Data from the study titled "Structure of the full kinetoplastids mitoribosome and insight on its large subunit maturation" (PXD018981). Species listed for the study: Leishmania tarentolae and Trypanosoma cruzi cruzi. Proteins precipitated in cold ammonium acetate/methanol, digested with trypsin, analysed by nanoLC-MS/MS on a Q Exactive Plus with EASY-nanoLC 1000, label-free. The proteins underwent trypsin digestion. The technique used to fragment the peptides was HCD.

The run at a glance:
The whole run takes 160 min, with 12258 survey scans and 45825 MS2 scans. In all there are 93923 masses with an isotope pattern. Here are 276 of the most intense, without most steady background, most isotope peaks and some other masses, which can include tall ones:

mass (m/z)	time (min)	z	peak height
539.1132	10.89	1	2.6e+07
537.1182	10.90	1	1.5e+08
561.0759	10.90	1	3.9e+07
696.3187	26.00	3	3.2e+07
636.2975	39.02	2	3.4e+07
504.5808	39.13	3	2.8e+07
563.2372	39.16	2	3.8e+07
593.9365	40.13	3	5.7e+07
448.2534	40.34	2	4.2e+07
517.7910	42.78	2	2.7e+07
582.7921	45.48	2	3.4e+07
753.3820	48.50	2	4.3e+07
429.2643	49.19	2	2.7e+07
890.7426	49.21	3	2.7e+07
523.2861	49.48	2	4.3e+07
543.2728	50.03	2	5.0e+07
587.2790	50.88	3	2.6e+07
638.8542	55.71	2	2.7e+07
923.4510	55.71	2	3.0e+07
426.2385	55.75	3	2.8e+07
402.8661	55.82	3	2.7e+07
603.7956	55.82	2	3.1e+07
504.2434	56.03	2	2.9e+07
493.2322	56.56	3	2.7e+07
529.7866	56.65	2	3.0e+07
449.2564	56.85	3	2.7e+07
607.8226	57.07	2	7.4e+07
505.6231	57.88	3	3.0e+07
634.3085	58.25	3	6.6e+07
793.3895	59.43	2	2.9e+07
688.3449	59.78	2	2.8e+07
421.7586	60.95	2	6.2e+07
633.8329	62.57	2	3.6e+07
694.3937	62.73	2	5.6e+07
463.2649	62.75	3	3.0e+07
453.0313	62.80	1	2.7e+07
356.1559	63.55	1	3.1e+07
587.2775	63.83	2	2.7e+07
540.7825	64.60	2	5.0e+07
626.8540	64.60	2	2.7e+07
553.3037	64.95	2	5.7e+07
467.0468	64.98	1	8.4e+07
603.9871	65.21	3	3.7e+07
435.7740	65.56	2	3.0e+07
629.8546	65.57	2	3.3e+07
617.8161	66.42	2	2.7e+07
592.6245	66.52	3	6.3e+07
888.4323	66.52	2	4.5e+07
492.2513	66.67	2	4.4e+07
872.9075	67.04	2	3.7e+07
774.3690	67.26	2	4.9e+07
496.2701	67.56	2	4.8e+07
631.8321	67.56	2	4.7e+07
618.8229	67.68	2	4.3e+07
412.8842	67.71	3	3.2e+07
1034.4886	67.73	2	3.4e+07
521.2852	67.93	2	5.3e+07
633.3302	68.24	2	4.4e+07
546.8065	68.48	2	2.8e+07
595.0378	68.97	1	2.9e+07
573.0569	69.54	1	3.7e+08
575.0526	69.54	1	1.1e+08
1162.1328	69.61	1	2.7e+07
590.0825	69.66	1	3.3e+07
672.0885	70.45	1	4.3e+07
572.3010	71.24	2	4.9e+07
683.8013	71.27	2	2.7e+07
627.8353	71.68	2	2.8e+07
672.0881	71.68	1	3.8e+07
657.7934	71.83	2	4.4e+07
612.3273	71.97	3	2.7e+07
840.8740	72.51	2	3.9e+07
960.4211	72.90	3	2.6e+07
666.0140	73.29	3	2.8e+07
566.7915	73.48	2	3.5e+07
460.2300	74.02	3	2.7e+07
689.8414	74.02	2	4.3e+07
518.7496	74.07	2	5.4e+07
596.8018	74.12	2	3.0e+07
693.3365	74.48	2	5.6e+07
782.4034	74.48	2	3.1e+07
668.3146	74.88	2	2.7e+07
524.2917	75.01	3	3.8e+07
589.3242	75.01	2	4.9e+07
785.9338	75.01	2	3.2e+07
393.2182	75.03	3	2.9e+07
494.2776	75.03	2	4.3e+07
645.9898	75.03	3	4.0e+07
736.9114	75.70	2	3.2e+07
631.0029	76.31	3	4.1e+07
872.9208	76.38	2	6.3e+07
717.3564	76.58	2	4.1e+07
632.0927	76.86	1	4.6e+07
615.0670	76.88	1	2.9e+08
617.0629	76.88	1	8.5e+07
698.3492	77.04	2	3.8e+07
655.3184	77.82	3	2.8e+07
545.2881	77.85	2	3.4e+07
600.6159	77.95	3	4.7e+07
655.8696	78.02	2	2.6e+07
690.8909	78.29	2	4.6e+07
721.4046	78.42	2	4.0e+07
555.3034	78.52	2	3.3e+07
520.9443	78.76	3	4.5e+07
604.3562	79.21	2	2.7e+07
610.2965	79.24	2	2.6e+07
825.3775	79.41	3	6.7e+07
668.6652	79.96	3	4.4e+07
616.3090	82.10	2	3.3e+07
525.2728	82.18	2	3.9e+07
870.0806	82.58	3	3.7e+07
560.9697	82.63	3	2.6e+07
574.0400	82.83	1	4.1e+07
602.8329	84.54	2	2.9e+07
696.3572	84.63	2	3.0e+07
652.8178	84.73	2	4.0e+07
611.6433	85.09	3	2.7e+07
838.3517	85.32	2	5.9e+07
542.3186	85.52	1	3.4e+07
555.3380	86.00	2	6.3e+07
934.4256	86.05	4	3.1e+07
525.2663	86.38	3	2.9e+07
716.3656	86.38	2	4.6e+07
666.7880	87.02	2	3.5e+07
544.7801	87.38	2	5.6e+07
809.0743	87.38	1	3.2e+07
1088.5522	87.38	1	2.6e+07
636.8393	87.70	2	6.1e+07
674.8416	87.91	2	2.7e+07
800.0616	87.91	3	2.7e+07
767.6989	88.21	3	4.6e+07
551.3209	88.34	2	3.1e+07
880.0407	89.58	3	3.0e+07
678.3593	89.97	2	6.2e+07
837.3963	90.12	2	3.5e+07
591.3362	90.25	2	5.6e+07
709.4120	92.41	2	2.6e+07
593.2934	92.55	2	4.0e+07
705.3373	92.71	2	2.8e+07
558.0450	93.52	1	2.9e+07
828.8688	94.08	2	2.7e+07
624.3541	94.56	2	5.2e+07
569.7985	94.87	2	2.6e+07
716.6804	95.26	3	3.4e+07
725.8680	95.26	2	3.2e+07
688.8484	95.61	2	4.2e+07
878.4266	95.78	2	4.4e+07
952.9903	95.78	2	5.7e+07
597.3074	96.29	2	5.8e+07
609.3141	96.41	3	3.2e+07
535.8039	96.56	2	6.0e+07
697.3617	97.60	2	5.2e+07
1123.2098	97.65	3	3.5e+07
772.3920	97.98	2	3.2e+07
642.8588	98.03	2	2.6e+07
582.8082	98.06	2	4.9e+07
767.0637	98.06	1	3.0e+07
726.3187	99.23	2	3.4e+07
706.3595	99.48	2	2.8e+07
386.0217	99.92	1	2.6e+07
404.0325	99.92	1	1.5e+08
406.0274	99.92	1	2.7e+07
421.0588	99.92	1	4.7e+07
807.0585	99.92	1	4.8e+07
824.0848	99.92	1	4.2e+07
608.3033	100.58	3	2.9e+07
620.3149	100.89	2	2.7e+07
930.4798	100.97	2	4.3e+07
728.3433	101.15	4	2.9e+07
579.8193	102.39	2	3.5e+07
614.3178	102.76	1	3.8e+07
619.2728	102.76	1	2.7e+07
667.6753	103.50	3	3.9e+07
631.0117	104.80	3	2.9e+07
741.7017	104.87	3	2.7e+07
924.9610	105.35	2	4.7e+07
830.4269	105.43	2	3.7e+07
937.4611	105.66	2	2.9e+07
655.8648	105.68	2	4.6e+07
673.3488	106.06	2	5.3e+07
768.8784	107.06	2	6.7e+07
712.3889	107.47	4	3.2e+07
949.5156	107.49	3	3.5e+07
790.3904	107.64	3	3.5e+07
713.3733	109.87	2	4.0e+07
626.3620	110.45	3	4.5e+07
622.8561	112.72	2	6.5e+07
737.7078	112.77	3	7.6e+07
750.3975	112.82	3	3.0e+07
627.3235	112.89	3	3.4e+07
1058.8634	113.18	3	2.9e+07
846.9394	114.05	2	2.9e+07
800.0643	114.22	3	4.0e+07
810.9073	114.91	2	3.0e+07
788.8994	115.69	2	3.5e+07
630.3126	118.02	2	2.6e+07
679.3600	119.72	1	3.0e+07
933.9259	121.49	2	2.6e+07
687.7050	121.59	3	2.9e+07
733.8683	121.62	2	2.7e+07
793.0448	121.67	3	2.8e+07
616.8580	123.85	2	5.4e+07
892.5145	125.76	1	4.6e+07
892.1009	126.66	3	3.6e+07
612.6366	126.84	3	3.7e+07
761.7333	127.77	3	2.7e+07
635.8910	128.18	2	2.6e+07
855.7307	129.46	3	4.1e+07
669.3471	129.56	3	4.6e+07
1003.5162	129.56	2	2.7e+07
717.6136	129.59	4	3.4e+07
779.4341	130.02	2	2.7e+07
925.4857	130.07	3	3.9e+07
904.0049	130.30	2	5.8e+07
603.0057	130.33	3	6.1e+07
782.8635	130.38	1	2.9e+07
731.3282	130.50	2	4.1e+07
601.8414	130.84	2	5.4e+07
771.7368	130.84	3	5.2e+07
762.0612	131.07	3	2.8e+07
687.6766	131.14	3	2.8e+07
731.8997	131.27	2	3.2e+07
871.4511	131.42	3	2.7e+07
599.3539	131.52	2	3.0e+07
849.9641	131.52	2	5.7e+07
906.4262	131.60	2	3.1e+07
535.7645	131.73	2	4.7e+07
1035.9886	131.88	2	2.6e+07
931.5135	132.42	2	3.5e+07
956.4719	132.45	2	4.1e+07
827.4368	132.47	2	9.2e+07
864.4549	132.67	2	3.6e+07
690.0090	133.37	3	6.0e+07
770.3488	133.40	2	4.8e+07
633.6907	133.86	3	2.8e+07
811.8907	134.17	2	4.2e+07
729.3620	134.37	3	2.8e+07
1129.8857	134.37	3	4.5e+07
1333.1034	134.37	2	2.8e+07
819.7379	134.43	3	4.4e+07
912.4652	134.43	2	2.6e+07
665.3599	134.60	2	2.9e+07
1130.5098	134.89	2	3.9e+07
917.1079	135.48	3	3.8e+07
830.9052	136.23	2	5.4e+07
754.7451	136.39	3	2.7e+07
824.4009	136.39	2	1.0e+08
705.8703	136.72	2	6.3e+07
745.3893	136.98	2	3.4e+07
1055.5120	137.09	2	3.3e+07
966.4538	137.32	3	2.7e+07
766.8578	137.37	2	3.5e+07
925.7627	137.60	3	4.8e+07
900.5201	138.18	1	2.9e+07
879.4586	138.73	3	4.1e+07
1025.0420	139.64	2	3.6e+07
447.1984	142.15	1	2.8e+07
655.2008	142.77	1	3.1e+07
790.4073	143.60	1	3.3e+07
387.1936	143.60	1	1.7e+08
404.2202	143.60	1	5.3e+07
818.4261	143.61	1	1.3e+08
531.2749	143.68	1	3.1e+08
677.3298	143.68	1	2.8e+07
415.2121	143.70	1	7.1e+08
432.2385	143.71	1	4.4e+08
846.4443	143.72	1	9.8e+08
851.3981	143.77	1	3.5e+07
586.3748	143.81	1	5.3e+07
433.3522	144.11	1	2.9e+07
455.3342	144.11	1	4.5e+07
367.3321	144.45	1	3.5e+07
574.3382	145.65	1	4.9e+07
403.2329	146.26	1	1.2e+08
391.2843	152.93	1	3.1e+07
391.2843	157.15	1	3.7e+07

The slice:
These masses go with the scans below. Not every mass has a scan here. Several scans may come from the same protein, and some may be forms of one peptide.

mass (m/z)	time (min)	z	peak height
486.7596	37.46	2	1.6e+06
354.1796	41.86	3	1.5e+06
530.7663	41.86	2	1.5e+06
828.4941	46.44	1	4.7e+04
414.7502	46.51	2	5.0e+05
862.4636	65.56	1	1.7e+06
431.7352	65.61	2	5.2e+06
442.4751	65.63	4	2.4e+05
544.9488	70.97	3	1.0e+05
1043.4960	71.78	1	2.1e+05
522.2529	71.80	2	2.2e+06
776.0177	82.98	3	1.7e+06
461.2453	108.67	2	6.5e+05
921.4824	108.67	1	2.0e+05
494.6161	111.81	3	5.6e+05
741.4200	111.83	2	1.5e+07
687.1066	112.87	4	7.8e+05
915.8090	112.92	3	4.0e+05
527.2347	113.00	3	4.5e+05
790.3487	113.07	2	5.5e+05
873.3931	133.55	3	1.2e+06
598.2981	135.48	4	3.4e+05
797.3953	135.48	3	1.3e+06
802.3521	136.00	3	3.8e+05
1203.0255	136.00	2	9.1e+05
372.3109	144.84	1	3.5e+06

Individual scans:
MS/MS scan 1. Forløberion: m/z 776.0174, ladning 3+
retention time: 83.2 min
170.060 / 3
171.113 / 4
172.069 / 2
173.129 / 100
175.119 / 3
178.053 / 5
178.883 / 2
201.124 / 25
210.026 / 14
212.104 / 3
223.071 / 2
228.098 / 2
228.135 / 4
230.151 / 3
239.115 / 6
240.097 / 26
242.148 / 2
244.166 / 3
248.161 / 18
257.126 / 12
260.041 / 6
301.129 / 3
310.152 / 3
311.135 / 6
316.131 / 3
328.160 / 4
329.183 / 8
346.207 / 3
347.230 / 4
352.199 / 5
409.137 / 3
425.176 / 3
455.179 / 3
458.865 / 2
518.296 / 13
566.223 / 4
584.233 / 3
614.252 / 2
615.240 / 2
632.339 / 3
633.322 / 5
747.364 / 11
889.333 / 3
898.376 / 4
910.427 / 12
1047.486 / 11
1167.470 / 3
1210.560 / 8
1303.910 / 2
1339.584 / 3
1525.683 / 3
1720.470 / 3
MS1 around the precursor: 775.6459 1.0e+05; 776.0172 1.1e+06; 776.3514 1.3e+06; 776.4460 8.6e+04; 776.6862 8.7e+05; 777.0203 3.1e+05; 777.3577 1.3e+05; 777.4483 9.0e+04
Peak annotations: no assignments
Sequence: unidentified

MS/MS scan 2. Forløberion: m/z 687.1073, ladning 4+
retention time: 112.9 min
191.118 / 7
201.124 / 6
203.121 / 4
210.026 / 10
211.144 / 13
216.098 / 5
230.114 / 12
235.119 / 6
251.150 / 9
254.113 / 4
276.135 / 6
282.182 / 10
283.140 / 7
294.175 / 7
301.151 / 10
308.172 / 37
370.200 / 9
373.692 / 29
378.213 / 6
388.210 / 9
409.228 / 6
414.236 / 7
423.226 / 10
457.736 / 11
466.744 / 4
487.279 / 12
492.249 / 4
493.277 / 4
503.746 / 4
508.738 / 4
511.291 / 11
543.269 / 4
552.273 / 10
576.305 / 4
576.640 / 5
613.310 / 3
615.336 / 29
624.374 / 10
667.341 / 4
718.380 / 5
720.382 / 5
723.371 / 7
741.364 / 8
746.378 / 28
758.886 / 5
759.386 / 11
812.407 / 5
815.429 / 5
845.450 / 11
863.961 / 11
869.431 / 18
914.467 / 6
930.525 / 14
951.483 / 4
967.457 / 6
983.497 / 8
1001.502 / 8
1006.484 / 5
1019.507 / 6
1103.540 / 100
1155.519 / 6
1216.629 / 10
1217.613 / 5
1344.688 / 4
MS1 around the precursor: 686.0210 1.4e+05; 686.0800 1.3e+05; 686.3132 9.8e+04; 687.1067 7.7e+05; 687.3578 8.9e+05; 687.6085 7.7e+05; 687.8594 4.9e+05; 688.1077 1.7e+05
Peak annotations: 613.310 -> y5; 741.364 -> y7; 812.407 -> y8; 869.431 -> y9; 1006.484 -> y10; 503.746 -> y10++; 1103.540 -> y11; 552.273 -> y11++; 1216.629 -> y12; 1344.688 -> y13; 723.371 -> y14++; 758.886 -> y15++; 815.429 -> y16++; 863.961 -> y17++; 576.305 -> y17+++; 251.150 -> b2; 388.210 -> b3; 487.279 -> b4; 615.336 -> b5; 308.172 -> b5++; 746.378 -> b6; 373.692 -> b6++; 845.450 -> b7; 423.226 -> b7++; 466.744 -> b8++; 1019.507 -> b9; 370.200 -> b3-H2O; 914.467 -> b8-H2O; 457.736 -> b8-H2O++; 1001.502 -> b9-H2O; 718.380 -> a6; 211.144 -> int PL; 230.114 -> int TQ; 235.119 -> int PH; 282.182 -> int PLA; 283.140 -> int ATQ-H2O; 301.151 -> int ATQ; 414.236 -> int LATQ; 511.291 -> int PLATQ; 624.374 -> int PLATQI; 576.640 -> y17+++ iso1
Sequence: HLHVQMVSSPLATQIPHGAGAGYAFR, 99%
Protein: 2-oxoisovalerate dehydrogenase subunit alpha (LtaPh_2116300, A0A640KG17)

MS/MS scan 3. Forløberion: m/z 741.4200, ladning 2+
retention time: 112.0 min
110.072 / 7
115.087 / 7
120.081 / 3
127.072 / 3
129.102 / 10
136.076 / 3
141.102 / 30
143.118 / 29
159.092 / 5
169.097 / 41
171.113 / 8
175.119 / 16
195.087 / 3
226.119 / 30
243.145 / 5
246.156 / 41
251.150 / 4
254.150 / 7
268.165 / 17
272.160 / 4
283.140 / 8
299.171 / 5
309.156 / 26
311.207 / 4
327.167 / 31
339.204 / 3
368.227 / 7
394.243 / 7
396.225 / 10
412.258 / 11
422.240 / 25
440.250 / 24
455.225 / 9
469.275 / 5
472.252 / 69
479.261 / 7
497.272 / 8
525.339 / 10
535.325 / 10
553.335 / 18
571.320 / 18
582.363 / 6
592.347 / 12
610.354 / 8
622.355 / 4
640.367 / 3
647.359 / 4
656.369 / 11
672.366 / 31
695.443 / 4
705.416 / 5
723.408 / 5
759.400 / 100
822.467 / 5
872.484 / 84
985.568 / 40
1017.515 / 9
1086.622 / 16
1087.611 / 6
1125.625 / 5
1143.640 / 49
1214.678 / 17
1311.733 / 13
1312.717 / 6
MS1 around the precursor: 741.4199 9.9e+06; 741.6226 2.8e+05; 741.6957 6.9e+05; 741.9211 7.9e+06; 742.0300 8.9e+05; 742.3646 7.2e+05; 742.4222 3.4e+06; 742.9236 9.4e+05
Peak annotations: 175.119 -> y1; 246.156 -> y2; 472.252 -> y4; 571.320 -> y5; 672.366 -> y6; 759.400 -> y7; 872.484 -> y8; 985.568 -> y9; 1086.622 -> y10; 1143.640 -> y11; 1214.678 -> y12; 1311.733 -> y13; 656.369 -> y13++; 171.113 -> b2; 268.165 -> b3; 339.204 -> b4; 396.225 -> b5; 497.272 -> b6; 610.354 -> b7; 455.225 -> y4-NH3; 1125.625 -> y11-H2O; 647.359 -> y13-H2O++; 479.261 -> b6-H2O; 592.347 -> b7-H2O; 143.118 -> a2; 311.207 -> a4; 368.227 -> a5; 469.275 -> a6; 582.363 -> a7; 141.102 -> int PA-CO; 169.097 -> int PA; 226.119 -> int PAG; 254.150 -> int GTL-H2O; 272.160 -> int GTL; 327.167 -> int PAGT; 440.250 -> int PAGTL; 553.335 -> int PAGTLL
Sequence: GLPAGTLLSTVPEAR, 99%
Protein: 2-oxoisovalerate dehydrogenase subunit alpha (LtaPh_2116300, A0A640KG17)

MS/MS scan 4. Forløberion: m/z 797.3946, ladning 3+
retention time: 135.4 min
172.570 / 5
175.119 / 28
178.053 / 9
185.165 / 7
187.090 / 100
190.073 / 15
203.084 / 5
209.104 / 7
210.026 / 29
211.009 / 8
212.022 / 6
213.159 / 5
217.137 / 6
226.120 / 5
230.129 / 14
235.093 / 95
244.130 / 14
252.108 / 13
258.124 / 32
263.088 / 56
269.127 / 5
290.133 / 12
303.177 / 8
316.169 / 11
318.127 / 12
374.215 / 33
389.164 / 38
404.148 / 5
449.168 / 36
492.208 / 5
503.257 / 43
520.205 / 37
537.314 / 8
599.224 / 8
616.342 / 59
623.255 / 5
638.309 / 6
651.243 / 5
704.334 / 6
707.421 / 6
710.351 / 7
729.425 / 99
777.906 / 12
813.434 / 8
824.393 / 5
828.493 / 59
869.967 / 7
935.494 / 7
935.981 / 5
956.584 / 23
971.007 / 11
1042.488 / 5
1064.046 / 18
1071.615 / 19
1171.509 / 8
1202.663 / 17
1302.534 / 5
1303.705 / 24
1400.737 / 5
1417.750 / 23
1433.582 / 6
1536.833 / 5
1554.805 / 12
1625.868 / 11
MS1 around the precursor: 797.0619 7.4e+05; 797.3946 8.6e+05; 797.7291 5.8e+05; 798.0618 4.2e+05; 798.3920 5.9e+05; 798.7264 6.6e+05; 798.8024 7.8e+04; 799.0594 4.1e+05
Peak annotations: 175.119 -> y1; 303.177 -> y2; 374.215 -> y3; 503.257 -> y4; 616.342 -> y5; 729.425 -> y6; 828.493 -> y7; 956.584 -> y8; 1071.615 -> y9; 1202.663 -> y10; 1303.705 -> y11; 1417.750 -> y12; 1554.805 -> y13; 777.906 -> y13++; 869.967 -> y15++; 935.494 -> y16++; 971.007 -> y17++; 1064.046 -> y18++; 263.088 -> b2; 449.168 -> b3; 520.205 -> b4; 651.243 -> b5; 1433.582 -> b12; 235.093 -> a2; 492.208 -> a4; 623.255 -> a5; 185.165 -> int VL-CO; 203.084 -> int AM; 209.104 -> int AH; 213.159 -> int VL; 230.129 -> int WA-CO; 244.130 -> int DK; 252.108 -> int HN; 258.124 -> int WA; 290.133 -> int MW-CO; 316.169 -> int AML; 318.127 -> int MW; 389.164 -> int MWA
Sequence: MMWAMLAHNTMDKVLLEAQR at M+1, 99%
Protein: 2-oxoisovalerate dehydrogenase subunit alpha (LtaPh_2116300, A0A640KG17)

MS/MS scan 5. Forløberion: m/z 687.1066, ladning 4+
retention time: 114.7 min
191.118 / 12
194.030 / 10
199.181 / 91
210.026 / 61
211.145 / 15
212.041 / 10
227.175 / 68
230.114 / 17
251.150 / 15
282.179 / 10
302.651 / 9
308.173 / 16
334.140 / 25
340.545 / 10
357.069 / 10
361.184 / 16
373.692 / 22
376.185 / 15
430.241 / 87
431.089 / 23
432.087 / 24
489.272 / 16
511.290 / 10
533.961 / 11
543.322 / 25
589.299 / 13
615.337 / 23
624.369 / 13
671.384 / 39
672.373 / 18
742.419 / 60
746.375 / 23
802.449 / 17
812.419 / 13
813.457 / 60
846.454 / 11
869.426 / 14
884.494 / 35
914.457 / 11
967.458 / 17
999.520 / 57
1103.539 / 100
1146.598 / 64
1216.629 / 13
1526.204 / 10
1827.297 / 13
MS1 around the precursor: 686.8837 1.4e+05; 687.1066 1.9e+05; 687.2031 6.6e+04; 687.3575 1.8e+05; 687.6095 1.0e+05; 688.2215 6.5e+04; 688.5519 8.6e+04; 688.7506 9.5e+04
The same precursor as scan 2, but 2 min later. Recurring here: that scan's b2, b5, b5++, b6, b6++, y9, y11 and y12.
Peak annotations: 869.426 -> y9; 1103.539 -> y11; 1216.629 -> y12; 251.150 -> b2; 615.337 -> b5; 308.173 -> b5++; 746.375 -> b6; 373.692 -> b6++
Sequence: HLHVQMVSSPLATQIPHGAGAGYAFR, 90%
Protein: 2-oxoisovalerate dehydrogenase subunit alpha (LtaPh_2116300, A0A640KG17)
Apparently also in the isolation window: LLFDAAAQLPASR, charge 2, m/z 686.88; its peaks: 227.175 -> b2; 430.241 -> y4; 489.272 -> b4; 543.322 -> y5; 671.384 -> y6; 742.419 -> y7; 813.457 -> y8; 884.494 -> y9; 999.520 -> y10; 1146.598 -> y11

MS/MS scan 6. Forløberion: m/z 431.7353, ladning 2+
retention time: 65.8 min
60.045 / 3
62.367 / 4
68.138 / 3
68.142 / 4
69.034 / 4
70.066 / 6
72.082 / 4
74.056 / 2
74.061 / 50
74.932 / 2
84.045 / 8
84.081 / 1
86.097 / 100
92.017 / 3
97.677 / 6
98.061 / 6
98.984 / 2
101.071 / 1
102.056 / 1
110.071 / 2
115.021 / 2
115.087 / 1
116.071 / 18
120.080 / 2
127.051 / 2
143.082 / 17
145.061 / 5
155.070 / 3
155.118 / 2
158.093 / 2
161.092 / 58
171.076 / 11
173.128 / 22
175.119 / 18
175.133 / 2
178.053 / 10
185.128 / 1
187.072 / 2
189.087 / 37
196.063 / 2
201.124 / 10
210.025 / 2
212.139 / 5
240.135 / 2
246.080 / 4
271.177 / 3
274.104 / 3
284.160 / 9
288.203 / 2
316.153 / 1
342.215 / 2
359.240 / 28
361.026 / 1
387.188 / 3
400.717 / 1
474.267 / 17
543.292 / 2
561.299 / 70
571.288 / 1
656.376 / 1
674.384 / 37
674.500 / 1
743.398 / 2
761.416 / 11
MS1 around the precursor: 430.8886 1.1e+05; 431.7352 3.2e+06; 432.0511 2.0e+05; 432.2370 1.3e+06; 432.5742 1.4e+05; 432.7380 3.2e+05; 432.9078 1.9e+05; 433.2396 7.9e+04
Peak annotations: 175.119 -> y1; 288.203 -> y2; 359.240 -> y3; 474.267 -> y4; 561.299 -> y5; 674.384 -> y6; 761.416 -> y7; 189.087 -> b2; 158.093 -> y1-NH3; 271.177 -> y2-NH3; 342.215 -> y3-NH3; 543.292 -> y5-H2O; 656.376 -> y6-H2O; 743.398 -> y7-H2O; 171.076 -> b2-H2O; 284.160 -> b3-H2O; 74.061 -> a1; 161.092 -> a2; 173.128 -> int SL-CO; 185.128 -> int AL; 187.072 -> int DA; 201.124 -> int SL; 274.104 -> int SDA; 316.153 -> int LSD; 387.188 -> int LSDA; 60.045 -> S immonium; 86.097 -> L/I immonium
Sequence: TSLSDALR, 99%
Protein: 2-oxoisovalerate dehydrogenase subunit alpha (LtaPh_2116300, A0A640KG17)

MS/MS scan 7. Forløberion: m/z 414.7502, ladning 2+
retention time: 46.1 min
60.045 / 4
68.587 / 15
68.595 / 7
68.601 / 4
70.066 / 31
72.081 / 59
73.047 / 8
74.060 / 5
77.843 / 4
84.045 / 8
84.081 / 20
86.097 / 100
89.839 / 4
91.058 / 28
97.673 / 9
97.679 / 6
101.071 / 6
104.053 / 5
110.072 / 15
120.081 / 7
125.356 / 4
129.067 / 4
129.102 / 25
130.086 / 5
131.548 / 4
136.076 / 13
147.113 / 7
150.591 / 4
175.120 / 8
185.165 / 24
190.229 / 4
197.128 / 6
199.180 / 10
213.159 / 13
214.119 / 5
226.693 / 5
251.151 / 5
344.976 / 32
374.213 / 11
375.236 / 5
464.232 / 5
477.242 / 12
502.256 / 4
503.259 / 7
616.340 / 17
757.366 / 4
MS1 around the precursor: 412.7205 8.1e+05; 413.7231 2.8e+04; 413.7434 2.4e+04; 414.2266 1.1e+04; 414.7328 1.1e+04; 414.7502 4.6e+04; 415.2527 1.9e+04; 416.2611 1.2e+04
Peak annotations: 175.120 -> y1; 374.213 -> y3; 503.259 -> y4; 616.340 -> y5; 213.159 -> b2; 185.165 -> a2; 72.081 -> V immonium; 84.045 -> E-H2O immonium; 86.097 -> L/I immonium; 101.071 -> Q immonium
Sequence: VLLEAQR, 90%
Protein: 2-oxoisovalerate dehydrogenase subunit alpha (LtaPh_2116300, A0A640KG17)

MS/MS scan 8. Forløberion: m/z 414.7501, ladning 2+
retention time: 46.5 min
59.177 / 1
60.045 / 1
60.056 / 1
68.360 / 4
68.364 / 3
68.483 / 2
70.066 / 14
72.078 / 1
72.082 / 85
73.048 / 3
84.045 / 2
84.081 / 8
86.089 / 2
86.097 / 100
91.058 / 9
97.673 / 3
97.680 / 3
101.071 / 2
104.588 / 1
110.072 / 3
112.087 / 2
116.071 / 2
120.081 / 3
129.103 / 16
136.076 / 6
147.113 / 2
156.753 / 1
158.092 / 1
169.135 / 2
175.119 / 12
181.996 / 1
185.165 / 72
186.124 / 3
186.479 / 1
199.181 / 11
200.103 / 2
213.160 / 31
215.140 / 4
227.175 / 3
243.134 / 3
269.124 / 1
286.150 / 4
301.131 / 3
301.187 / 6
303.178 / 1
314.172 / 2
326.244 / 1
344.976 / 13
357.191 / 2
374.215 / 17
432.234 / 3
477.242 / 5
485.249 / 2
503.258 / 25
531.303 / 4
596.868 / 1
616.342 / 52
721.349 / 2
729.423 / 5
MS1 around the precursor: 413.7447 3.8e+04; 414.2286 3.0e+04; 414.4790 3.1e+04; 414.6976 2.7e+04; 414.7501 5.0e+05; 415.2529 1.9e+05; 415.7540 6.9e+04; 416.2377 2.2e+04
Same precursor as scan 7 and at about the same time. The peaks in common include scan 7's b2, y1, y3, y4 and y5.
Peak annotations: 175.119 -> y1; 303.178 -> y2; 374.215 -> y3; 503.258 -> y4; 616.342 -> y5; 729.423 -> y6; 213.160 -> b2; 326.244 -> b3; 158.092 -> y1-NH3; 286.150 -> y2-NH3; 357.191 -> y3-NH3; 485.249 -> y4-H2O; 185.165 -> a2; 199.181 -> int LL-CO; 200.103 -> int AQ; 215.140 -> int LE-CO; 227.175 -> int LL; 243.134 -> int LE; 314.172 -> int LEA; 72.082 -> V immonium; 84.045 -> E-H2O immonium; 86.097 -> L/I immonium; 101.071 -> Q immonium; 112.087 -> R-NH3 immonium
Sequence: VLLEAQR, 99%
Protein: 2-oxoisovalerate dehydrogenase subunit alpha (LtaPh_2116300, A0A640KG17)

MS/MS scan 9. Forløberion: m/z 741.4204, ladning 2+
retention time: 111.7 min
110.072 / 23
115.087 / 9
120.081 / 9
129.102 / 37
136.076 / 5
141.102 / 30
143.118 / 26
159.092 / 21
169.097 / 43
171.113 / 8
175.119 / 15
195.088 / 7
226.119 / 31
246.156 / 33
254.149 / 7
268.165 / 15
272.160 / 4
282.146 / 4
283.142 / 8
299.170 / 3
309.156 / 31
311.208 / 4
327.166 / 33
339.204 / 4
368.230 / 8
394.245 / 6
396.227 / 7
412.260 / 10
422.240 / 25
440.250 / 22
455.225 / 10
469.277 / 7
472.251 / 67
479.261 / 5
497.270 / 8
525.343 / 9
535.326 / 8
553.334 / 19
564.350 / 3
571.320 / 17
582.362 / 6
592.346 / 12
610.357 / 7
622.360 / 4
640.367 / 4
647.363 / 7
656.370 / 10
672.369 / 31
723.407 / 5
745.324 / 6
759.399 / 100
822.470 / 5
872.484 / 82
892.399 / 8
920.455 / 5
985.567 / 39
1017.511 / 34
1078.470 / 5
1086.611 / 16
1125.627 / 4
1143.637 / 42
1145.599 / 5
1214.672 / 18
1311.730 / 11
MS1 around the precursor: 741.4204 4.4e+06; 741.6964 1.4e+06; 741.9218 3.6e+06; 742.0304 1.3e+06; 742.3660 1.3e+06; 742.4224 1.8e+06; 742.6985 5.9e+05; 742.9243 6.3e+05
The same precursor as scan 3 and at about the same time. Recurring here: that scan's y7, y8, y9, y10, y11, y12, y13 and y13++.
Peak annotations: 175.119 -> y1; 246.156 -> y2; 472.251 -> y4; 571.320 -> y5; 672.369 -> y6; 759.399 -> y7; 872.484 -> y8; 985.567 -> y9; 1086.611 -> y10; 1143.637 -> y11; 1214.672 -> y12; 1311.730 -> y13; 656.370 -> y13++; 171.113 -> b2; 268.165 -> b3; 339.204 -> b4; 396.227 -> b5; 497.270 -> b6; 610.357 -> b7; 455.225 -> y4-NH3; 1125.627 -> y11-H2O; 647.363 -> y13-H2O++; 479.261 -> b6-H2O; 592.346 -> b7-H2O; 143.118 -> a2; 311.208 -> a4; 368.230 -> a5; 469.277 -> a6; 582.362 -> a7; 141.102 -> int PA-CO; 169.097 -> int PA; 226.119 -> int PAG; 254.149 -> int GTL-H2O; 272.160 -> int GTL; 327.166 -> int PAGT; 440.250 -> int PAGTL; 553.334 -> int PAGTLL
Sequence: GLPAGTLLSTVPEAR, 99%
Protein: 2-oxoisovalerate dehydrogenase subunit alpha (LtaPh_2116300, A0A640KG17)
Apparently also in the isolation window: HGSYATQFWKPSAWTAAASR, charge 3, m/z 741.70; its peaks: 195.088 -> b2; 745.324 -> b7; 892.399 -> b8; 920.455 -> y9; 1017.511 -> y10; 1078.470 -> b9; 1145.599 -> y11

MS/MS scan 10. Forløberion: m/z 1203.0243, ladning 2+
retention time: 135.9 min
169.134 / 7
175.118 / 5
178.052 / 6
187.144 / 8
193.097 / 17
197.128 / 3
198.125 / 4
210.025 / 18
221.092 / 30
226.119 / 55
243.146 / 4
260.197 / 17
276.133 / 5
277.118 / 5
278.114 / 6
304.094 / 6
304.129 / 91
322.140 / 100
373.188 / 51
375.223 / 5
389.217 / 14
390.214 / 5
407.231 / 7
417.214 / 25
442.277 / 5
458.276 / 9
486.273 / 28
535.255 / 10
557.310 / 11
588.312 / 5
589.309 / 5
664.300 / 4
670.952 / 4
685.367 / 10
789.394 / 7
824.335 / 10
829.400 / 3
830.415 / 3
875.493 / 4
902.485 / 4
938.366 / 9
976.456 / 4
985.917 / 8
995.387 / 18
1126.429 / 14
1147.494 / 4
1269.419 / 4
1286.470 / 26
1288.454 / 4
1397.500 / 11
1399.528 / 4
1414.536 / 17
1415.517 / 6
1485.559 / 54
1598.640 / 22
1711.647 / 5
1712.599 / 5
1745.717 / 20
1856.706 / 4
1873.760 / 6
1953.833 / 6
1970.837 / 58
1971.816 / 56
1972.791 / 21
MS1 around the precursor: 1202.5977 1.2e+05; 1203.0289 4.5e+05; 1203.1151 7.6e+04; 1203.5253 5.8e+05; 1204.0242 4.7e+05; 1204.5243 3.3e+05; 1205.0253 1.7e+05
Peak annotations: 260.197 -> y2; 375.223 -> y3; 535.255 -> y4; 664.300 -> y5; 824.335 -> y6; 938.366 -> y7; 995.387 -> y8; 1126.429 -> y9; 1286.470 -> y10; 1414.536 -> y11; 1485.559 -> y12; 1598.640 -> y13; 1745.717 -> y14; 1873.760 -> y15; 1970.837 -> y16; 985.917 -> y16++; 221.092 -> b2; 322.140 -> b3; 1269.419 -> y10-NH3; 1397.500 -> y11-NH3; 1953.833 -> y16-NH3; 304.129 -> b3-H2O; 417.214 -> b4-H2O; 789.394 -> b7-H2O; 902.485 -> b8-H2O; 193.097 -> a2; 198.125 -> int PQ-CO; 226.119 -> int PQ; 276.133 -> int QF; 373.188 -> int PQF; 389.217 -> int QFI; 486.273 -> int IPQF; 557.310 -> int PQFIA; 685.367 -> int PQFIAQ
Sequence: GYTIPQFIAQC(cam)MGNC(cam)EC(cam)DLK, 99%
Protein: 2-oxoisovalerate dehydrogenase subunit alpha (LtaPh_2116300, A0A640KG17)

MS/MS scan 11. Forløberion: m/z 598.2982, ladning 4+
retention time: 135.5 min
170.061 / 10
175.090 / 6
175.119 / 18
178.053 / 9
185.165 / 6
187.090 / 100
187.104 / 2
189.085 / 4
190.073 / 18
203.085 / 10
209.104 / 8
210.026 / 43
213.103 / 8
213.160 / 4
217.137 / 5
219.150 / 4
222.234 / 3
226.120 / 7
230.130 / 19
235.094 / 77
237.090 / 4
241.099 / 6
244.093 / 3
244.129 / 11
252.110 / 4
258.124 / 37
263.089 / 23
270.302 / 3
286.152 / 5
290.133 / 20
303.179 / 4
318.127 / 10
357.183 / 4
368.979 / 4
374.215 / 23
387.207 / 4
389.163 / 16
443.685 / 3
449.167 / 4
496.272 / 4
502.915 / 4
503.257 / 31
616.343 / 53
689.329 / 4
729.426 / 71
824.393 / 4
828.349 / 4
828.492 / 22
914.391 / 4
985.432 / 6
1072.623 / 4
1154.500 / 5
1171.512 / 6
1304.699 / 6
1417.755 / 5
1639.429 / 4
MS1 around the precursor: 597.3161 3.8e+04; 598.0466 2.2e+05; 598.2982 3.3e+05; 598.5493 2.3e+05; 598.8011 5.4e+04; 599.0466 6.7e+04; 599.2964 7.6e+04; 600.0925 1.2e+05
Peak annotations: 175.119 -> y1; 303.179 -> y2; 374.215 -> y3; 503.257 -> y4; 616.343 -> y5; 729.426 -> y6; 828.492 -> y7; 1417.755 -> y12; 263.089 -> b2; 449.167 -> b3; 286.152 -> y2-NH3; 357.183 -> y3-NH3; 235.094 -> a2; 175.090 -> int AM-CO; 185.165 -> int VL-CO; 203.085 -> int AM; 209.104 -> int AH; 213.160 -> int VL; 230.130 -> int WA-CO; 244.129 -> int DK; 252.110 -> int HN; 258.124 -> int WA; 290.133 -> int MW-CO; 318.127 -> int MW; 387.207 -> int AMLA; 389.163 -> int MWA
Sequence: MMWAMLAHNTMDKVLLEAQR at M+1, 99%
Protein: 2-oxoisovalerate dehydrogenase subunit alpha (LtaPh_2116300, A0A640KG17)

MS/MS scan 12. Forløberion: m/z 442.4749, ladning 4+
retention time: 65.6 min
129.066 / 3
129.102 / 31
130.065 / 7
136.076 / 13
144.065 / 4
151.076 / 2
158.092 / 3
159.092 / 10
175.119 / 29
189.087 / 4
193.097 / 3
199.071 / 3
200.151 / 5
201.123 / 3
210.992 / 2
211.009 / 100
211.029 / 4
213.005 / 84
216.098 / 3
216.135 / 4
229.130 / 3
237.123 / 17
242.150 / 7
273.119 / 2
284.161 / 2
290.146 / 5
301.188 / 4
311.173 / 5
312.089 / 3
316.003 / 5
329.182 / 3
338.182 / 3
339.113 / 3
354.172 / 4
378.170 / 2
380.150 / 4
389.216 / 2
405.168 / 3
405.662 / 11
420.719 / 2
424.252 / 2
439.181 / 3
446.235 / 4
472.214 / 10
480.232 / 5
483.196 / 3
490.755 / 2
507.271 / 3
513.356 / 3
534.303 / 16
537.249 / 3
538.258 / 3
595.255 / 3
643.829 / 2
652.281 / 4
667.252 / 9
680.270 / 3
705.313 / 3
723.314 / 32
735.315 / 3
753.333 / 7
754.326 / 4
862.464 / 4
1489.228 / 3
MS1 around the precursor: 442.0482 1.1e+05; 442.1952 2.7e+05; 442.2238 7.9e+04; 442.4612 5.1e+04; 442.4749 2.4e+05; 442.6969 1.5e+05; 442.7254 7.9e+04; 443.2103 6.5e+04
Peak annotations: no assignments
Sequence: unassigned

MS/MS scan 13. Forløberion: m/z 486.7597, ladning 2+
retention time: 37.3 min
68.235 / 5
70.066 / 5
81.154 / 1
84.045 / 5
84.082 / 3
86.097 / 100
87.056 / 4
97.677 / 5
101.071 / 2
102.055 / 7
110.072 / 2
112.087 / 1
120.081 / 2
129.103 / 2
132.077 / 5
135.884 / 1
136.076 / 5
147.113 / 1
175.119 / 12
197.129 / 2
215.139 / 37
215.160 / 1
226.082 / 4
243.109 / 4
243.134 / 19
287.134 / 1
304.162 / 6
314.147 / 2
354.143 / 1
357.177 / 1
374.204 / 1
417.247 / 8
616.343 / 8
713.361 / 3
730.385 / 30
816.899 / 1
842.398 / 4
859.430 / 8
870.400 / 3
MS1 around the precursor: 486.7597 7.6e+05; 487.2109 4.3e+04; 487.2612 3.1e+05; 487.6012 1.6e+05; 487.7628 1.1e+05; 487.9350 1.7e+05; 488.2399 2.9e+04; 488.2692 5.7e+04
Peak annotations: 175.119 -> y1; 304.162 -> y2; 417.247 -> y3; 616.343 -> y5; 730.385 -> y6; 859.430 -> y7; 243.134 -> b2; 357.177 -> b3; 287.134 -> y2-NH3; 713.361 -> y6-NH3; 842.398 -> y7-NH3; 215.139 -> a2; 243.109 -> int NQ; 314.147 -> int NQA; 84.045 -> E-H2O immonium; 86.097 -> L/I immonium; 87.056 -> N immonium; 101.071 -> Q immonium; 102.055 -> E immonium; 112.087 -> R-NH3 immonium
Sequence: LENQALER, 99%
Protein: 2-oxoisovalerate dehydrogenase subunit alpha (LtaPh_2116300, A0A640KG17)

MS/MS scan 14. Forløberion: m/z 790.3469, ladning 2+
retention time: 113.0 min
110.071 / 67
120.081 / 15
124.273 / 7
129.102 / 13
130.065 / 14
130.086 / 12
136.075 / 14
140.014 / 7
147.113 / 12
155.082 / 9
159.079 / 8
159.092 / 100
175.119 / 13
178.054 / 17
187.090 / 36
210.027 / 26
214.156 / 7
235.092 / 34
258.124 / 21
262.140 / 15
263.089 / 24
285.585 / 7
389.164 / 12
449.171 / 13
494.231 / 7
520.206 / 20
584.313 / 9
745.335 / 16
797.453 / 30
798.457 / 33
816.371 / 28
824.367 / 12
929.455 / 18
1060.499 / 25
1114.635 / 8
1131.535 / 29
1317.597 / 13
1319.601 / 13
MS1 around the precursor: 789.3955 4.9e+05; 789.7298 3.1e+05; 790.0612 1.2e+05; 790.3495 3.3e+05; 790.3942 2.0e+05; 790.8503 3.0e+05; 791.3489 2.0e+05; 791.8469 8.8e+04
Peak annotations: 147.113 -> y1; 262.140 -> y2; 494.231 -> y4; 745.335 -> y6; 816.371 -> y7; 929.455 -> y8; 1060.499 -> y9; 1131.535 -> y10; 1317.597 -> y11; 263.089 -> b2; 449.171 -> b3; 520.206 -> b4; 129.102 -> y1-H2O; 130.086 -> y1-NH3; 235.092 -> a2; 258.124 -> int WA; 389.164 -> int MWA; 110.071 -> H immonium; 159.092 -> W immonium
Sequence: MMWAMLAHNTMDK, 99%
Protein: 2-oxoisovalerate dehydrogenase subunit alpha (LtaPh_2116300, A0A640KG17)

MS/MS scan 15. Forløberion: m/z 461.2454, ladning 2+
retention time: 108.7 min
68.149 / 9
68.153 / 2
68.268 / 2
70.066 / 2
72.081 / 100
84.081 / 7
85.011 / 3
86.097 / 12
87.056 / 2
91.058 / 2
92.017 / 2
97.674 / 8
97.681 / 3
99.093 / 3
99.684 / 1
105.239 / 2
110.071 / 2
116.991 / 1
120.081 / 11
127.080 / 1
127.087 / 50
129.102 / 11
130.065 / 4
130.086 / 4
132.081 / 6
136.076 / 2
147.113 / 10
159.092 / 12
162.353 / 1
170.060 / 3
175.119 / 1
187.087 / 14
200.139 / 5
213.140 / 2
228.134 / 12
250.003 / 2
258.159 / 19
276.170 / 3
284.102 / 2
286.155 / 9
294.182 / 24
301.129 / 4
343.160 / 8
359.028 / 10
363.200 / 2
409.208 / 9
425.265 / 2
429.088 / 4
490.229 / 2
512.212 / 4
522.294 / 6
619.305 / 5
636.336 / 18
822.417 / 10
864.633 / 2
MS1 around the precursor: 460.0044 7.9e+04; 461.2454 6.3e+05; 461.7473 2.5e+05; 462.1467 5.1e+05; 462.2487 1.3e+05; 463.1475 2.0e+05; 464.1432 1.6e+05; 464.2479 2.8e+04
Peak annotations: 147.113 -> y1; 294.182 -> y2; 409.208 -> y3; 522.294 -> y4; 636.336 -> y5; 822.417 -> y6; 286.155 -> b2; 129.102 -> y1-H2O; 130.086 -> y1-NH3; 276.170 -> y2-H2O; 619.305 -> y5-NH3; 258.159 -> a2; 200.139 -> int NL-CO; 228.134 -> int NL; 301.129 -> int WN; 343.160 -> int NLD; 490.229 -> int NLDF; 72.081 -> V immonium; 84.081 -> K-NH3 immonium; 86.097 -> L/I immonium; 87.056 -> N immonium; 120.081 -> F immonium; 159.092 -> W immonium
Sequence: VWNLDFK, 99%
Protein: 2-oxoisovalerate dehydrogenase subunit alpha (LtaPh_2116300, A0A640KG17)

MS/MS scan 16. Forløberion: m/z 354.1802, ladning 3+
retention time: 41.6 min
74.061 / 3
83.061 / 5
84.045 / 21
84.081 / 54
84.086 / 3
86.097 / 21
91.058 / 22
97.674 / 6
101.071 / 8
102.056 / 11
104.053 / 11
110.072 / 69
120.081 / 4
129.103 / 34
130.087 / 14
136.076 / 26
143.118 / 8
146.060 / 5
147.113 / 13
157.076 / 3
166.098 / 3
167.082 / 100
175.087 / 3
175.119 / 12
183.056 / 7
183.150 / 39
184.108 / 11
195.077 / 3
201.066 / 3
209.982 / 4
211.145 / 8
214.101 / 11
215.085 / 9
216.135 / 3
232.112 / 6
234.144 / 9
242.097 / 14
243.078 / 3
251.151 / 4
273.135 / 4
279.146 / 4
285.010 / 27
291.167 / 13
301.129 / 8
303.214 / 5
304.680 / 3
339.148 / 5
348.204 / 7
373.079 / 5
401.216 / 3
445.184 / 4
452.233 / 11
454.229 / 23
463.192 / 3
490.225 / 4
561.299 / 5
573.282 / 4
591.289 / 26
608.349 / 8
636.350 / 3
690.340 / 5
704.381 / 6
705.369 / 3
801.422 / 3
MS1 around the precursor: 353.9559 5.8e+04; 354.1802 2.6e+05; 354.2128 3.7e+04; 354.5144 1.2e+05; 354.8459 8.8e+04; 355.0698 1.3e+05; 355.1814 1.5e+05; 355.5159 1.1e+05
Peak annotations: 147.113 -> y1; 74.061 -> y1++; 234.144 -> y2; 291.167 -> y3; 454.229 -> y4; 591.289 -> y5; 704.381 -> y6; 801.422 -> y7; 401.216 -> y7++; 129.103 -> y1-H2O; 130.087 -> y1-NH3; 216.135 -> y2-H2O; 573.282 -> y5-H2O; 242.097 -> b2-H2O; 243.078 -> b2-NH3; 339.148 -> b3-H2O; 452.233 -> b4-H2O; 101.071 -> a1; 232.112 -> a2; 348.204 -> int PIH; 445.184 -> int HYGS; 84.045 -> Q-NH3 immonium; 84.081 -> K-NH3 immonium; 86.097 -> L/I immonium; 104.053 -> M immonium; 110.072 -> H immonium; 136.076 -> Y immonium
Sequence: QMPIHYGSK, 99%
Protein: 2-oxoisovalerate dehydrogenase subunit alpha (LtaPh_2116300, A0A640KG17)

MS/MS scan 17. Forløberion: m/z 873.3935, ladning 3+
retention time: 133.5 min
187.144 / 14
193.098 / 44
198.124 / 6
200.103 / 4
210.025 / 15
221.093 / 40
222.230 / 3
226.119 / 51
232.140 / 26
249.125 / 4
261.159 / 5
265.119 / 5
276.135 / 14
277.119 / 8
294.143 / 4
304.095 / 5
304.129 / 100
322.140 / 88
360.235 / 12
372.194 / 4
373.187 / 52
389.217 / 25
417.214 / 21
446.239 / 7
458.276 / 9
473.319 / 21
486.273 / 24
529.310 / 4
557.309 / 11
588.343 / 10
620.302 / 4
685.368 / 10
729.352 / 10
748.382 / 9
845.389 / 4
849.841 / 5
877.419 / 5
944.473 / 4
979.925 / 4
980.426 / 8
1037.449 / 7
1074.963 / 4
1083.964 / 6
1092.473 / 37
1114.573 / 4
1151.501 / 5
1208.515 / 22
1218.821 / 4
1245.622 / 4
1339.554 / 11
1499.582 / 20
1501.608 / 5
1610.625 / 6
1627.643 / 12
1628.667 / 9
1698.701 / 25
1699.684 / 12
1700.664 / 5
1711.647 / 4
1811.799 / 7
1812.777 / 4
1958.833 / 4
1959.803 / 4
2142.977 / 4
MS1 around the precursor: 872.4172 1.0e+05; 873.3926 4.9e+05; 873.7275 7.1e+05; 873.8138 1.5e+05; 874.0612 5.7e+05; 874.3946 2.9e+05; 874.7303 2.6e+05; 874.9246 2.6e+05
Relative to scan 10, the neutral mass is about 213.12 Da heavier. Recurring here: that scan's b2 and b3. Shifted by that mass: scan 10's y2 to 473.319 (y4 here), y3 to 588.343 (y5 here), y4 to 748.382 (y6 here), y5 to 877.419 (y7 here), y6 to 1037.449 (y8 here).
Peak annotations: 232.140 -> y2; 360.235 -> y3; 473.319 -> y4; 588.343 -> y5; 748.382 -> y6; 877.419 -> y7; 1037.449 -> y8; 1151.501 -> y9; 1208.515 -> y10; 1339.554 -> y11; 1499.582 -> y12; 1627.643 -> y13; 849.841 -> y14++; 1958.833 -> y16; 979.925 -> y16++; 1092.473 -> y18++; 221.093 -> b2; 322.140 -> b3; 1610.625 -> y13-NH3; 1083.964 -> y18-NH3++; 304.129 -> b3-H2O; 417.214 -> b4-H2O; 193.098 -> a2; 294.143 -> a3; 198.124 -> int PQ-CO; 200.103 -> int AQ; 226.119 -> int PQ; 261.159 -> int FI; 265.119 -> int YT; 276.135 -> int QF; 373.187 -> int PQF; 389.217 -> int QFI; 486.273 -> int IPQF; 557.309 -> int PQFIA; 685.368 -> int PQFIAQ; 980.426 -> y16++ iso1
Sequence: GYTIPQFIAQC(cam)MGNC(cam)EC(cam)DLKGR, 99%
Protein: 2-oxoisovalerate dehydrogenase subunit alpha (LtaPh_2116300, A0A640KG17)

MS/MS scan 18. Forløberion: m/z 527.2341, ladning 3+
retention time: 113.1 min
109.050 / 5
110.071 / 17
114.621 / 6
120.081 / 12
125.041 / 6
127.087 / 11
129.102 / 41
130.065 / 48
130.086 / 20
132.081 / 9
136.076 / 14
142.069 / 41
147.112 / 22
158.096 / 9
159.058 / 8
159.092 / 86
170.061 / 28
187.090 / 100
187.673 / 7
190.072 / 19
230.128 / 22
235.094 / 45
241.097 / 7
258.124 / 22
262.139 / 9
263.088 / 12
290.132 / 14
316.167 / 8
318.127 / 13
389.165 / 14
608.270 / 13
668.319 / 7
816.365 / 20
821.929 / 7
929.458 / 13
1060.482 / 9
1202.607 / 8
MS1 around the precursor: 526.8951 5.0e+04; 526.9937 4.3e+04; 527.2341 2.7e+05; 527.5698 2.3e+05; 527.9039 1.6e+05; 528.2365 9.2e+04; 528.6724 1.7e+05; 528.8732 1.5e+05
Same neutral mass as scan 14, in a different charge state and at about the same time. Shared peaks include that scan's b2, y1, y2, y7, y8 and y9.
Peak annotations: 147.112 -> y1; 262.139 -> y2; 608.270 -> y5; 816.365 -> y7; 929.458 -> y8; 1060.482 -> y9; 263.088 -> b2; 129.102 -> y1-H2O; 130.086 -> y1-NH3; 235.094 -> a2; 316.167 -> int AML; 389.165 -> int MWA; 110.071 -> H immonium; 159.092 -> W immonium
Sequence: MMWAMLAHNTMDK, 99%
Protein: 2-oxoisovalerate dehydrogenase subunit alpha (LtaPh_2116300, A0A640KG17)

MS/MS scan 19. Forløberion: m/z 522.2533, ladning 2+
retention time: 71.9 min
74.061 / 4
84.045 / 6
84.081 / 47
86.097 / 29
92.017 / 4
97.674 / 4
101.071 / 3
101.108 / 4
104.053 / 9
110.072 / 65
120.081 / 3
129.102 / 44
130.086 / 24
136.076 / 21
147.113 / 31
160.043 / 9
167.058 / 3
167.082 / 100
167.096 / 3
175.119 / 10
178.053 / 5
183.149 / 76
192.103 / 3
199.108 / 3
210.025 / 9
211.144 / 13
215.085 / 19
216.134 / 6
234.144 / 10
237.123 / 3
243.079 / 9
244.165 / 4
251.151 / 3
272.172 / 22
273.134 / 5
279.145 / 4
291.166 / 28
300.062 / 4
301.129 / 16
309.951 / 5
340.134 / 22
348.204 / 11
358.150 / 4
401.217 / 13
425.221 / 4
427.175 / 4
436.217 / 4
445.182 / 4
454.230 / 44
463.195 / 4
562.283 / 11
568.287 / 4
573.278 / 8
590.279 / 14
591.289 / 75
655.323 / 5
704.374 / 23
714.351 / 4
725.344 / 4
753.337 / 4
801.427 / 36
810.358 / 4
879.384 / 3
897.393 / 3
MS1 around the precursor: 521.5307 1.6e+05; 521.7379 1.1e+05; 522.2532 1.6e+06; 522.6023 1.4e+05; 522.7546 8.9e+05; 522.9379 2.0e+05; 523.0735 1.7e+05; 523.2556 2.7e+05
Against scan 16, this peptide measures about 17.03 Da lighter. Shared peaks include scan 16's y1, y2, y3, y4, y5, y6, y7 and y7++.
Peak annotations: 147.113 -> y1; 234.144 -> y2; 291.166 -> y3; 454.230 -> y4; 591.289 -> y5; 704.374 -> y6; 801.427 -> y7; 401.217 -> y7++; 243.079 -> b2; 340.134 -> b3; 590.279 -> b5; 753.337 -> b6; 810.358 -> b7; 897.393 -> b8; 129.102 -> y1-H2O; 130.086 -> y1-NH3; 216.134 -> y2-H2O; 436.217 -> y4-H2O; 573.278 -> y5-H2O; 879.384 -> b8-H2O; 84.045 -> a1; 215.085 -> a2; 562.283 -> a5; 725.344 -> a6; 183.149 -> int PI-CO; 211.144 -> int PI; 251.151 -> int IH; 273.134 -> int HY-CO; 301.129 -> int HY; 348.204 -> int PIH; 358.150 -> int HYG; 445.182 -> int HYGS; 568.287 -> int PIHYG; 655.323 -> int PIHYGS; 84.081 -> K-NH3 immonium; 86.097 -> L/I immonium; 101.071 -> Q immonium; 101.108 -> K immonium; 104.053 -> M immonium; 110.072 -> H immonium; 136.076 -> Y immonium
Sequence: (pyro)-QMPIHYGSK, 99%
Protein: 2-oxoisovalerate dehydrogenase subunit alpha (LtaPh_2116300, A0A640KG17)

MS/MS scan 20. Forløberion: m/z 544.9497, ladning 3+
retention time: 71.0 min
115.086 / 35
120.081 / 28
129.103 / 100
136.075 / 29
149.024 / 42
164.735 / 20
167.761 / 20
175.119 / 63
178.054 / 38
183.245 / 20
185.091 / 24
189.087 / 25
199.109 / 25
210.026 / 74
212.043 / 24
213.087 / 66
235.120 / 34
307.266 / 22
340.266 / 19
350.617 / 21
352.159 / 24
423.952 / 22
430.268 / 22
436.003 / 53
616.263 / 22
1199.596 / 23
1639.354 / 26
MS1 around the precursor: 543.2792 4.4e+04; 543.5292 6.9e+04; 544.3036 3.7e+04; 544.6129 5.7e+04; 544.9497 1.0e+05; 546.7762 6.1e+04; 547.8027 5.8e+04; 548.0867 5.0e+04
Peak annotations: no assignments
Sequence: no confident match

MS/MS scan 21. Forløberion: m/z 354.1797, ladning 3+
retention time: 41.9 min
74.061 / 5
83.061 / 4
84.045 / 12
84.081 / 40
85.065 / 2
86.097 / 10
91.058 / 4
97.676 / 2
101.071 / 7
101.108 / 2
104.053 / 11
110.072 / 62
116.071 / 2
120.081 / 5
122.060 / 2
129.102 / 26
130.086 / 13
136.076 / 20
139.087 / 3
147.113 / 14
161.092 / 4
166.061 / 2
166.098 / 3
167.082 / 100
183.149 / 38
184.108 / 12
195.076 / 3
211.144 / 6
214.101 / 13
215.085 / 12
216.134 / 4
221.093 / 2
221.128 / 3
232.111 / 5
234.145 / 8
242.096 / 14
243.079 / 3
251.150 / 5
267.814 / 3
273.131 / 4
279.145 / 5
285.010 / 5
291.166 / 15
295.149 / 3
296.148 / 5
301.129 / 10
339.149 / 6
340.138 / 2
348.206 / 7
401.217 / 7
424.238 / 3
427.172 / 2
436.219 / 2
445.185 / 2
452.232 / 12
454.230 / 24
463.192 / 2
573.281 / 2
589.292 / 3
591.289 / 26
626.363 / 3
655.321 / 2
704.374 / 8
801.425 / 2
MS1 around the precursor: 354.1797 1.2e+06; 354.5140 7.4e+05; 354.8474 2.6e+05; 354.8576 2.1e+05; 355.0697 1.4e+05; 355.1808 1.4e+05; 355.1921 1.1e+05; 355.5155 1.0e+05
Same precursor as scan 16 and at about the same time. The peaks in common include scan 16's y1++, y2, y3, y4, y5, y6, y7 and y7++.
Peak annotations: 147.113 -> y1; 74.061 -> y1++; 234.145 -> y2; 291.166 -> y3; 454.230 -> y4; 591.289 -> y5; 296.148 -> y5++; 704.374 -> y6; 801.425 -> y7; 401.217 -> y7++; 267.814 -> y7+++; 129.102 -> y1-H2O; 130.086 -> y1-NH3; 216.134 -> y2-H2O; 436.219 -> y4-H2O; 573.281 -> y5-H2O; 242.096 -> b2-H2O; 243.079 -> b2-NH3; 339.149 -> b3-H2O; 452.232 -> b4-H2O; 589.292 -> b5-H2O; 295.149 -> b5-H2O++; 101.071 -> a1; 232.111 -> a2; 183.149 -> int PI-CO; 211.144 -> int PI; 221.093 -> int YG; 251.150 -> int IH; 301.129 -> int HY; 348.206 -> int PIH; 445.185 -> int HYGS; 655.321 -> int PIHYGS; 84.045 -> Q-NH3 immonium; 84.081 -> K-NH3 immonium; 86.097 -> L/I immonium; 101.108 -> K immonium; 104.053 -> M immonium; 110.072 -> H immonium; 136.076 -> Y immonium
Sequence: QMPIHYGSK, 99%
Protein: 2-oxoisovalerate dehydrogenase subunit alpha (LtaPh_2116300, A0A640KG17)

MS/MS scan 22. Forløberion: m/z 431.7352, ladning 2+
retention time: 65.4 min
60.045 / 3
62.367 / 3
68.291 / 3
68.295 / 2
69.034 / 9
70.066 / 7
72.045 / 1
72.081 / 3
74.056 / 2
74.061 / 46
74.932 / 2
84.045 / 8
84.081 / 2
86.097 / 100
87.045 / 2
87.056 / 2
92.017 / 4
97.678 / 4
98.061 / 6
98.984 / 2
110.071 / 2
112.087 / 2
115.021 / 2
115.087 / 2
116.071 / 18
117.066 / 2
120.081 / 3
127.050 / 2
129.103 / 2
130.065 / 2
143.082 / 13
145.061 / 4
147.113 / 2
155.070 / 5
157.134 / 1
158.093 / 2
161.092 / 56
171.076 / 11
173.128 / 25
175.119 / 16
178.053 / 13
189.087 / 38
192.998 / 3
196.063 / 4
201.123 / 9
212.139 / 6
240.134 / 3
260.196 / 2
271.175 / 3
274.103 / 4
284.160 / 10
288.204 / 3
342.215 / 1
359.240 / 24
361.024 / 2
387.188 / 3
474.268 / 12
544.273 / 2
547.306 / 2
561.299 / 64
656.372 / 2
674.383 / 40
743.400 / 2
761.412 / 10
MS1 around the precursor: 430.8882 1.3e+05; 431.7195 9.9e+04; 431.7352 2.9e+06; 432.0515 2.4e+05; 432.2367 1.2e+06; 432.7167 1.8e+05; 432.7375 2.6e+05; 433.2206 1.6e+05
Same precursor as scan 6 and at about the same time. Recurring here: that scan's b2, y1, y2, y3, y4, y5, y6 and y7.
Peak annotations: 175.119 -> y1; 288.204 -> y2; 359.240 -> y3; 474.268 -> y4; 561.299 -> y5; 674.383 -> y6; 761.412 -> y7; 189.087 -> b2; 158.093 -> y1-NH3; 271.175 -> y2-NH3; 342.215 -> y3-NH3; 544.273 -> y5-NH3; 656.372 -> y6-H2O; 743.400 -> y7-H2O; 171.076 -> b2-H2O; 284.160 -> b3-H2O; 74.061 -> a1; 161.092 -> a2; 173.128 -> int SL-CO; 201.123 -> int SL; 274.103 -> int SDA; 387.188 -> int LSDA; 60.045 -> S immonium; 86.097 -> L/I immonium; 112.087 -> R-NH3 immonium
Sequence: TSLSDALR, 99%
Protein: 2-oxoisovalerate dehydrogenase subunit alpha (LtaPh_2116300, A0A640KG17)

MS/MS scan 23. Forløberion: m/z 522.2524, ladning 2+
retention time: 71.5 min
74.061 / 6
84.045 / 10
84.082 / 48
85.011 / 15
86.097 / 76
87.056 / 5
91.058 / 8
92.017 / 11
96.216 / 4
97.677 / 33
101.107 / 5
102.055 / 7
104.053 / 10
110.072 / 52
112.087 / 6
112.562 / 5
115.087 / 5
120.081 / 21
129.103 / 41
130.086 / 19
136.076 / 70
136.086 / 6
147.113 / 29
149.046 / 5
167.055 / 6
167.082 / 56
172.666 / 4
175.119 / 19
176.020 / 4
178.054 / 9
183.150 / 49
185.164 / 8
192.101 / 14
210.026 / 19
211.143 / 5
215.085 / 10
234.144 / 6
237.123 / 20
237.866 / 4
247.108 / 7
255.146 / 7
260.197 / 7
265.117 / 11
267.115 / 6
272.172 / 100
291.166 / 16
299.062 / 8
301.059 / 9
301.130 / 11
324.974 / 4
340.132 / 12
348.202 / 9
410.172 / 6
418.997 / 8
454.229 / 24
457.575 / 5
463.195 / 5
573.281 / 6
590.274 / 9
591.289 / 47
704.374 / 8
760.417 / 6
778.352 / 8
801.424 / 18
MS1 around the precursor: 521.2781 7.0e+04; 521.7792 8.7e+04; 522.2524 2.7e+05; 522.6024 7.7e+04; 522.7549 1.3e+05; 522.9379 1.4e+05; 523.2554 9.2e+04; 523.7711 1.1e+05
Same precursor as scan 19 and at about the same time. The peaks in common include scan 19's b5, y1, y2, y3, y4, y5, y6 and y7.
Peak annotations: 147.113 -> y1; 234.144 -> y2; 291.166 -> y3; 454.229 -> y4; 591.289 -> y5; 704.374 -> y6; 801.424 -> y7; 340.132 -> b3; 590.274 -> b5; 129.103 -> y1-H2O; 130.086 -> y1-NH3; 573.281 -> y5-H2O; 84.045 -> a1; 215.085 -> a2; 348.202 -> int PIH; 84.082 -> K-NH3 immonium; 86.097 -> L/I immonium; 101.107 -> K immonium; 104.053 -> M immonium; 110.072 -> H immonium; 136.076 -> Y immonium
Sequence: (pyro)-QMPIHYGSK, 99%
Protein: 2-oxoisovalerate dehydrogenase subunit alpha (LtaPh_2116300, A0A640KG17)

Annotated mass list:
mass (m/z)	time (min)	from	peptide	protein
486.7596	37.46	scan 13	LENQALER	2-oxoisovalerate dehydrogenase subunit alpha (A0A640KG17)
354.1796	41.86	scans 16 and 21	QMPIHYGSK	2-oxoisovalerate dehydrogenase subunit alpha (A0A640KG17)
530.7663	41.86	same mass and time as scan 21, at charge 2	QMPIHYGSK	2-oxoisovalerate dehydrogenase subunit alpha (A0A640KG17)
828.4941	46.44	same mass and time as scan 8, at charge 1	VLLEAQR	2-oxoisovalerate dehydrogenase subunit alpha (A0A640KG17)
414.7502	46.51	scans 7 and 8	VLLEAQR	2-oxoisovalerate dehydrogenase subunit alpha (A0A640KG17)
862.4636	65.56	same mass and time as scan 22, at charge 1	TSLSDALR	2-oxoisovalerate dehydrogenase subunit alpha (A0A640KG17)
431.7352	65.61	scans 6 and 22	TSLSDALR	2-oxoisovalerate dehydrogenase subunit alpha (A0A640KG17)
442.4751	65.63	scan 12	unknown	-
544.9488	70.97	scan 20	unknown	-
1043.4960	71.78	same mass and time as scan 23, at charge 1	(pyro)-QMPIHYGSK	2-oxoisovalerate dehydrogenase subunit alpha (A0A640KG17)
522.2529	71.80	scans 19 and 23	(pyro)-QMPIHYGSK	2-oxoisovalerate dehydrogenase subunit alpha (A0A640KG17)
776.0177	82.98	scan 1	unknown	-
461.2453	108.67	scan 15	VWNLDFK	2-oxoisovalerate dehydrogenase subunit alpha (A0A640KG17)
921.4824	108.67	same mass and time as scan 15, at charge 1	VWNLDFK	2-oxoisovalerate dehydrogenase subunit alpha (A0A640KG17)
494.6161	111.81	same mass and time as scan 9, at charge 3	GLPAGTLLSTVPEAR	2-oxoisovalerate dehydrogenase subunit alpha (A0A640KG17)
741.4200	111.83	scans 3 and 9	GLPAGTLLSTVPEAR	2-oxoisovalerate dehydrogenase subunit alpha (A0A640KG17)
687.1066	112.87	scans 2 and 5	HLHVQMVSSPLATQIPHGAGAGYAFR	2-oxoisovalerate dehydrogenase subunit alpha (A0A640KG17)
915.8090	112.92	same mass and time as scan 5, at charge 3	HLHVQMVSSPLATQIPHGAGAGYAFR	2-oxoisovalerate dehydrogenase subunit alpha (A0A640KG17)
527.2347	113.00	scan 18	MMWAMLAHNTMDK	2-oxoisovalerate dehydrogenase subunit alpha (A0A640KG17)
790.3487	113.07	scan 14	MMWAMLAHNTMDK	2-oxoisovalerate dehydrogenase subunit alpha (A0A640KG17)
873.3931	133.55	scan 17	GYTIPQFIAQC(cam)MGNC(cam)EC(cam)DLKGR	2-oxoisovalerate dehydrogenase subunit alpha (A0A640KG17)
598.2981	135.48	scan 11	MMWAMLAHNTMDKVLLEAQR at M+1	2-oxoisovalerate dehydrogenase subunit alpha (A0A640KG17)
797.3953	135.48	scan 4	MMWAMLAHNTMDKVLLEAQR at M+1	2-oxoisovalerate dehydrogenase subunit alpha (A0A640KG17)
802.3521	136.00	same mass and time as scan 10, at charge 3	GYTIPQFIAQC(cam)MGNC(cam)EC(cam)DLK	2-oxoisovalerate dehydrogenase subunit alpha (A0A640KG17)
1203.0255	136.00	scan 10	GYTIPQFIAQC(cam)MGNC(cam)EC(cam)DLK	2-oxoisovalerate dehydrogenase subunit alpha (A0A640KG17)
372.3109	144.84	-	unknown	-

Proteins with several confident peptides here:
- Scans 2, 3, 4, 5, 6, 7, 8, 9, 10, 11, 13, 14, 15, 16, 17, 18, 19, 21, 22 and 23: 11 peptides of 2-oxoisovalerate dehydrogenase subunit alpha (LtaPh_2116300, A0A640KG17). These scans cover residues 21-28, 33-39, 124-143 and 187-266 of its 479 residues.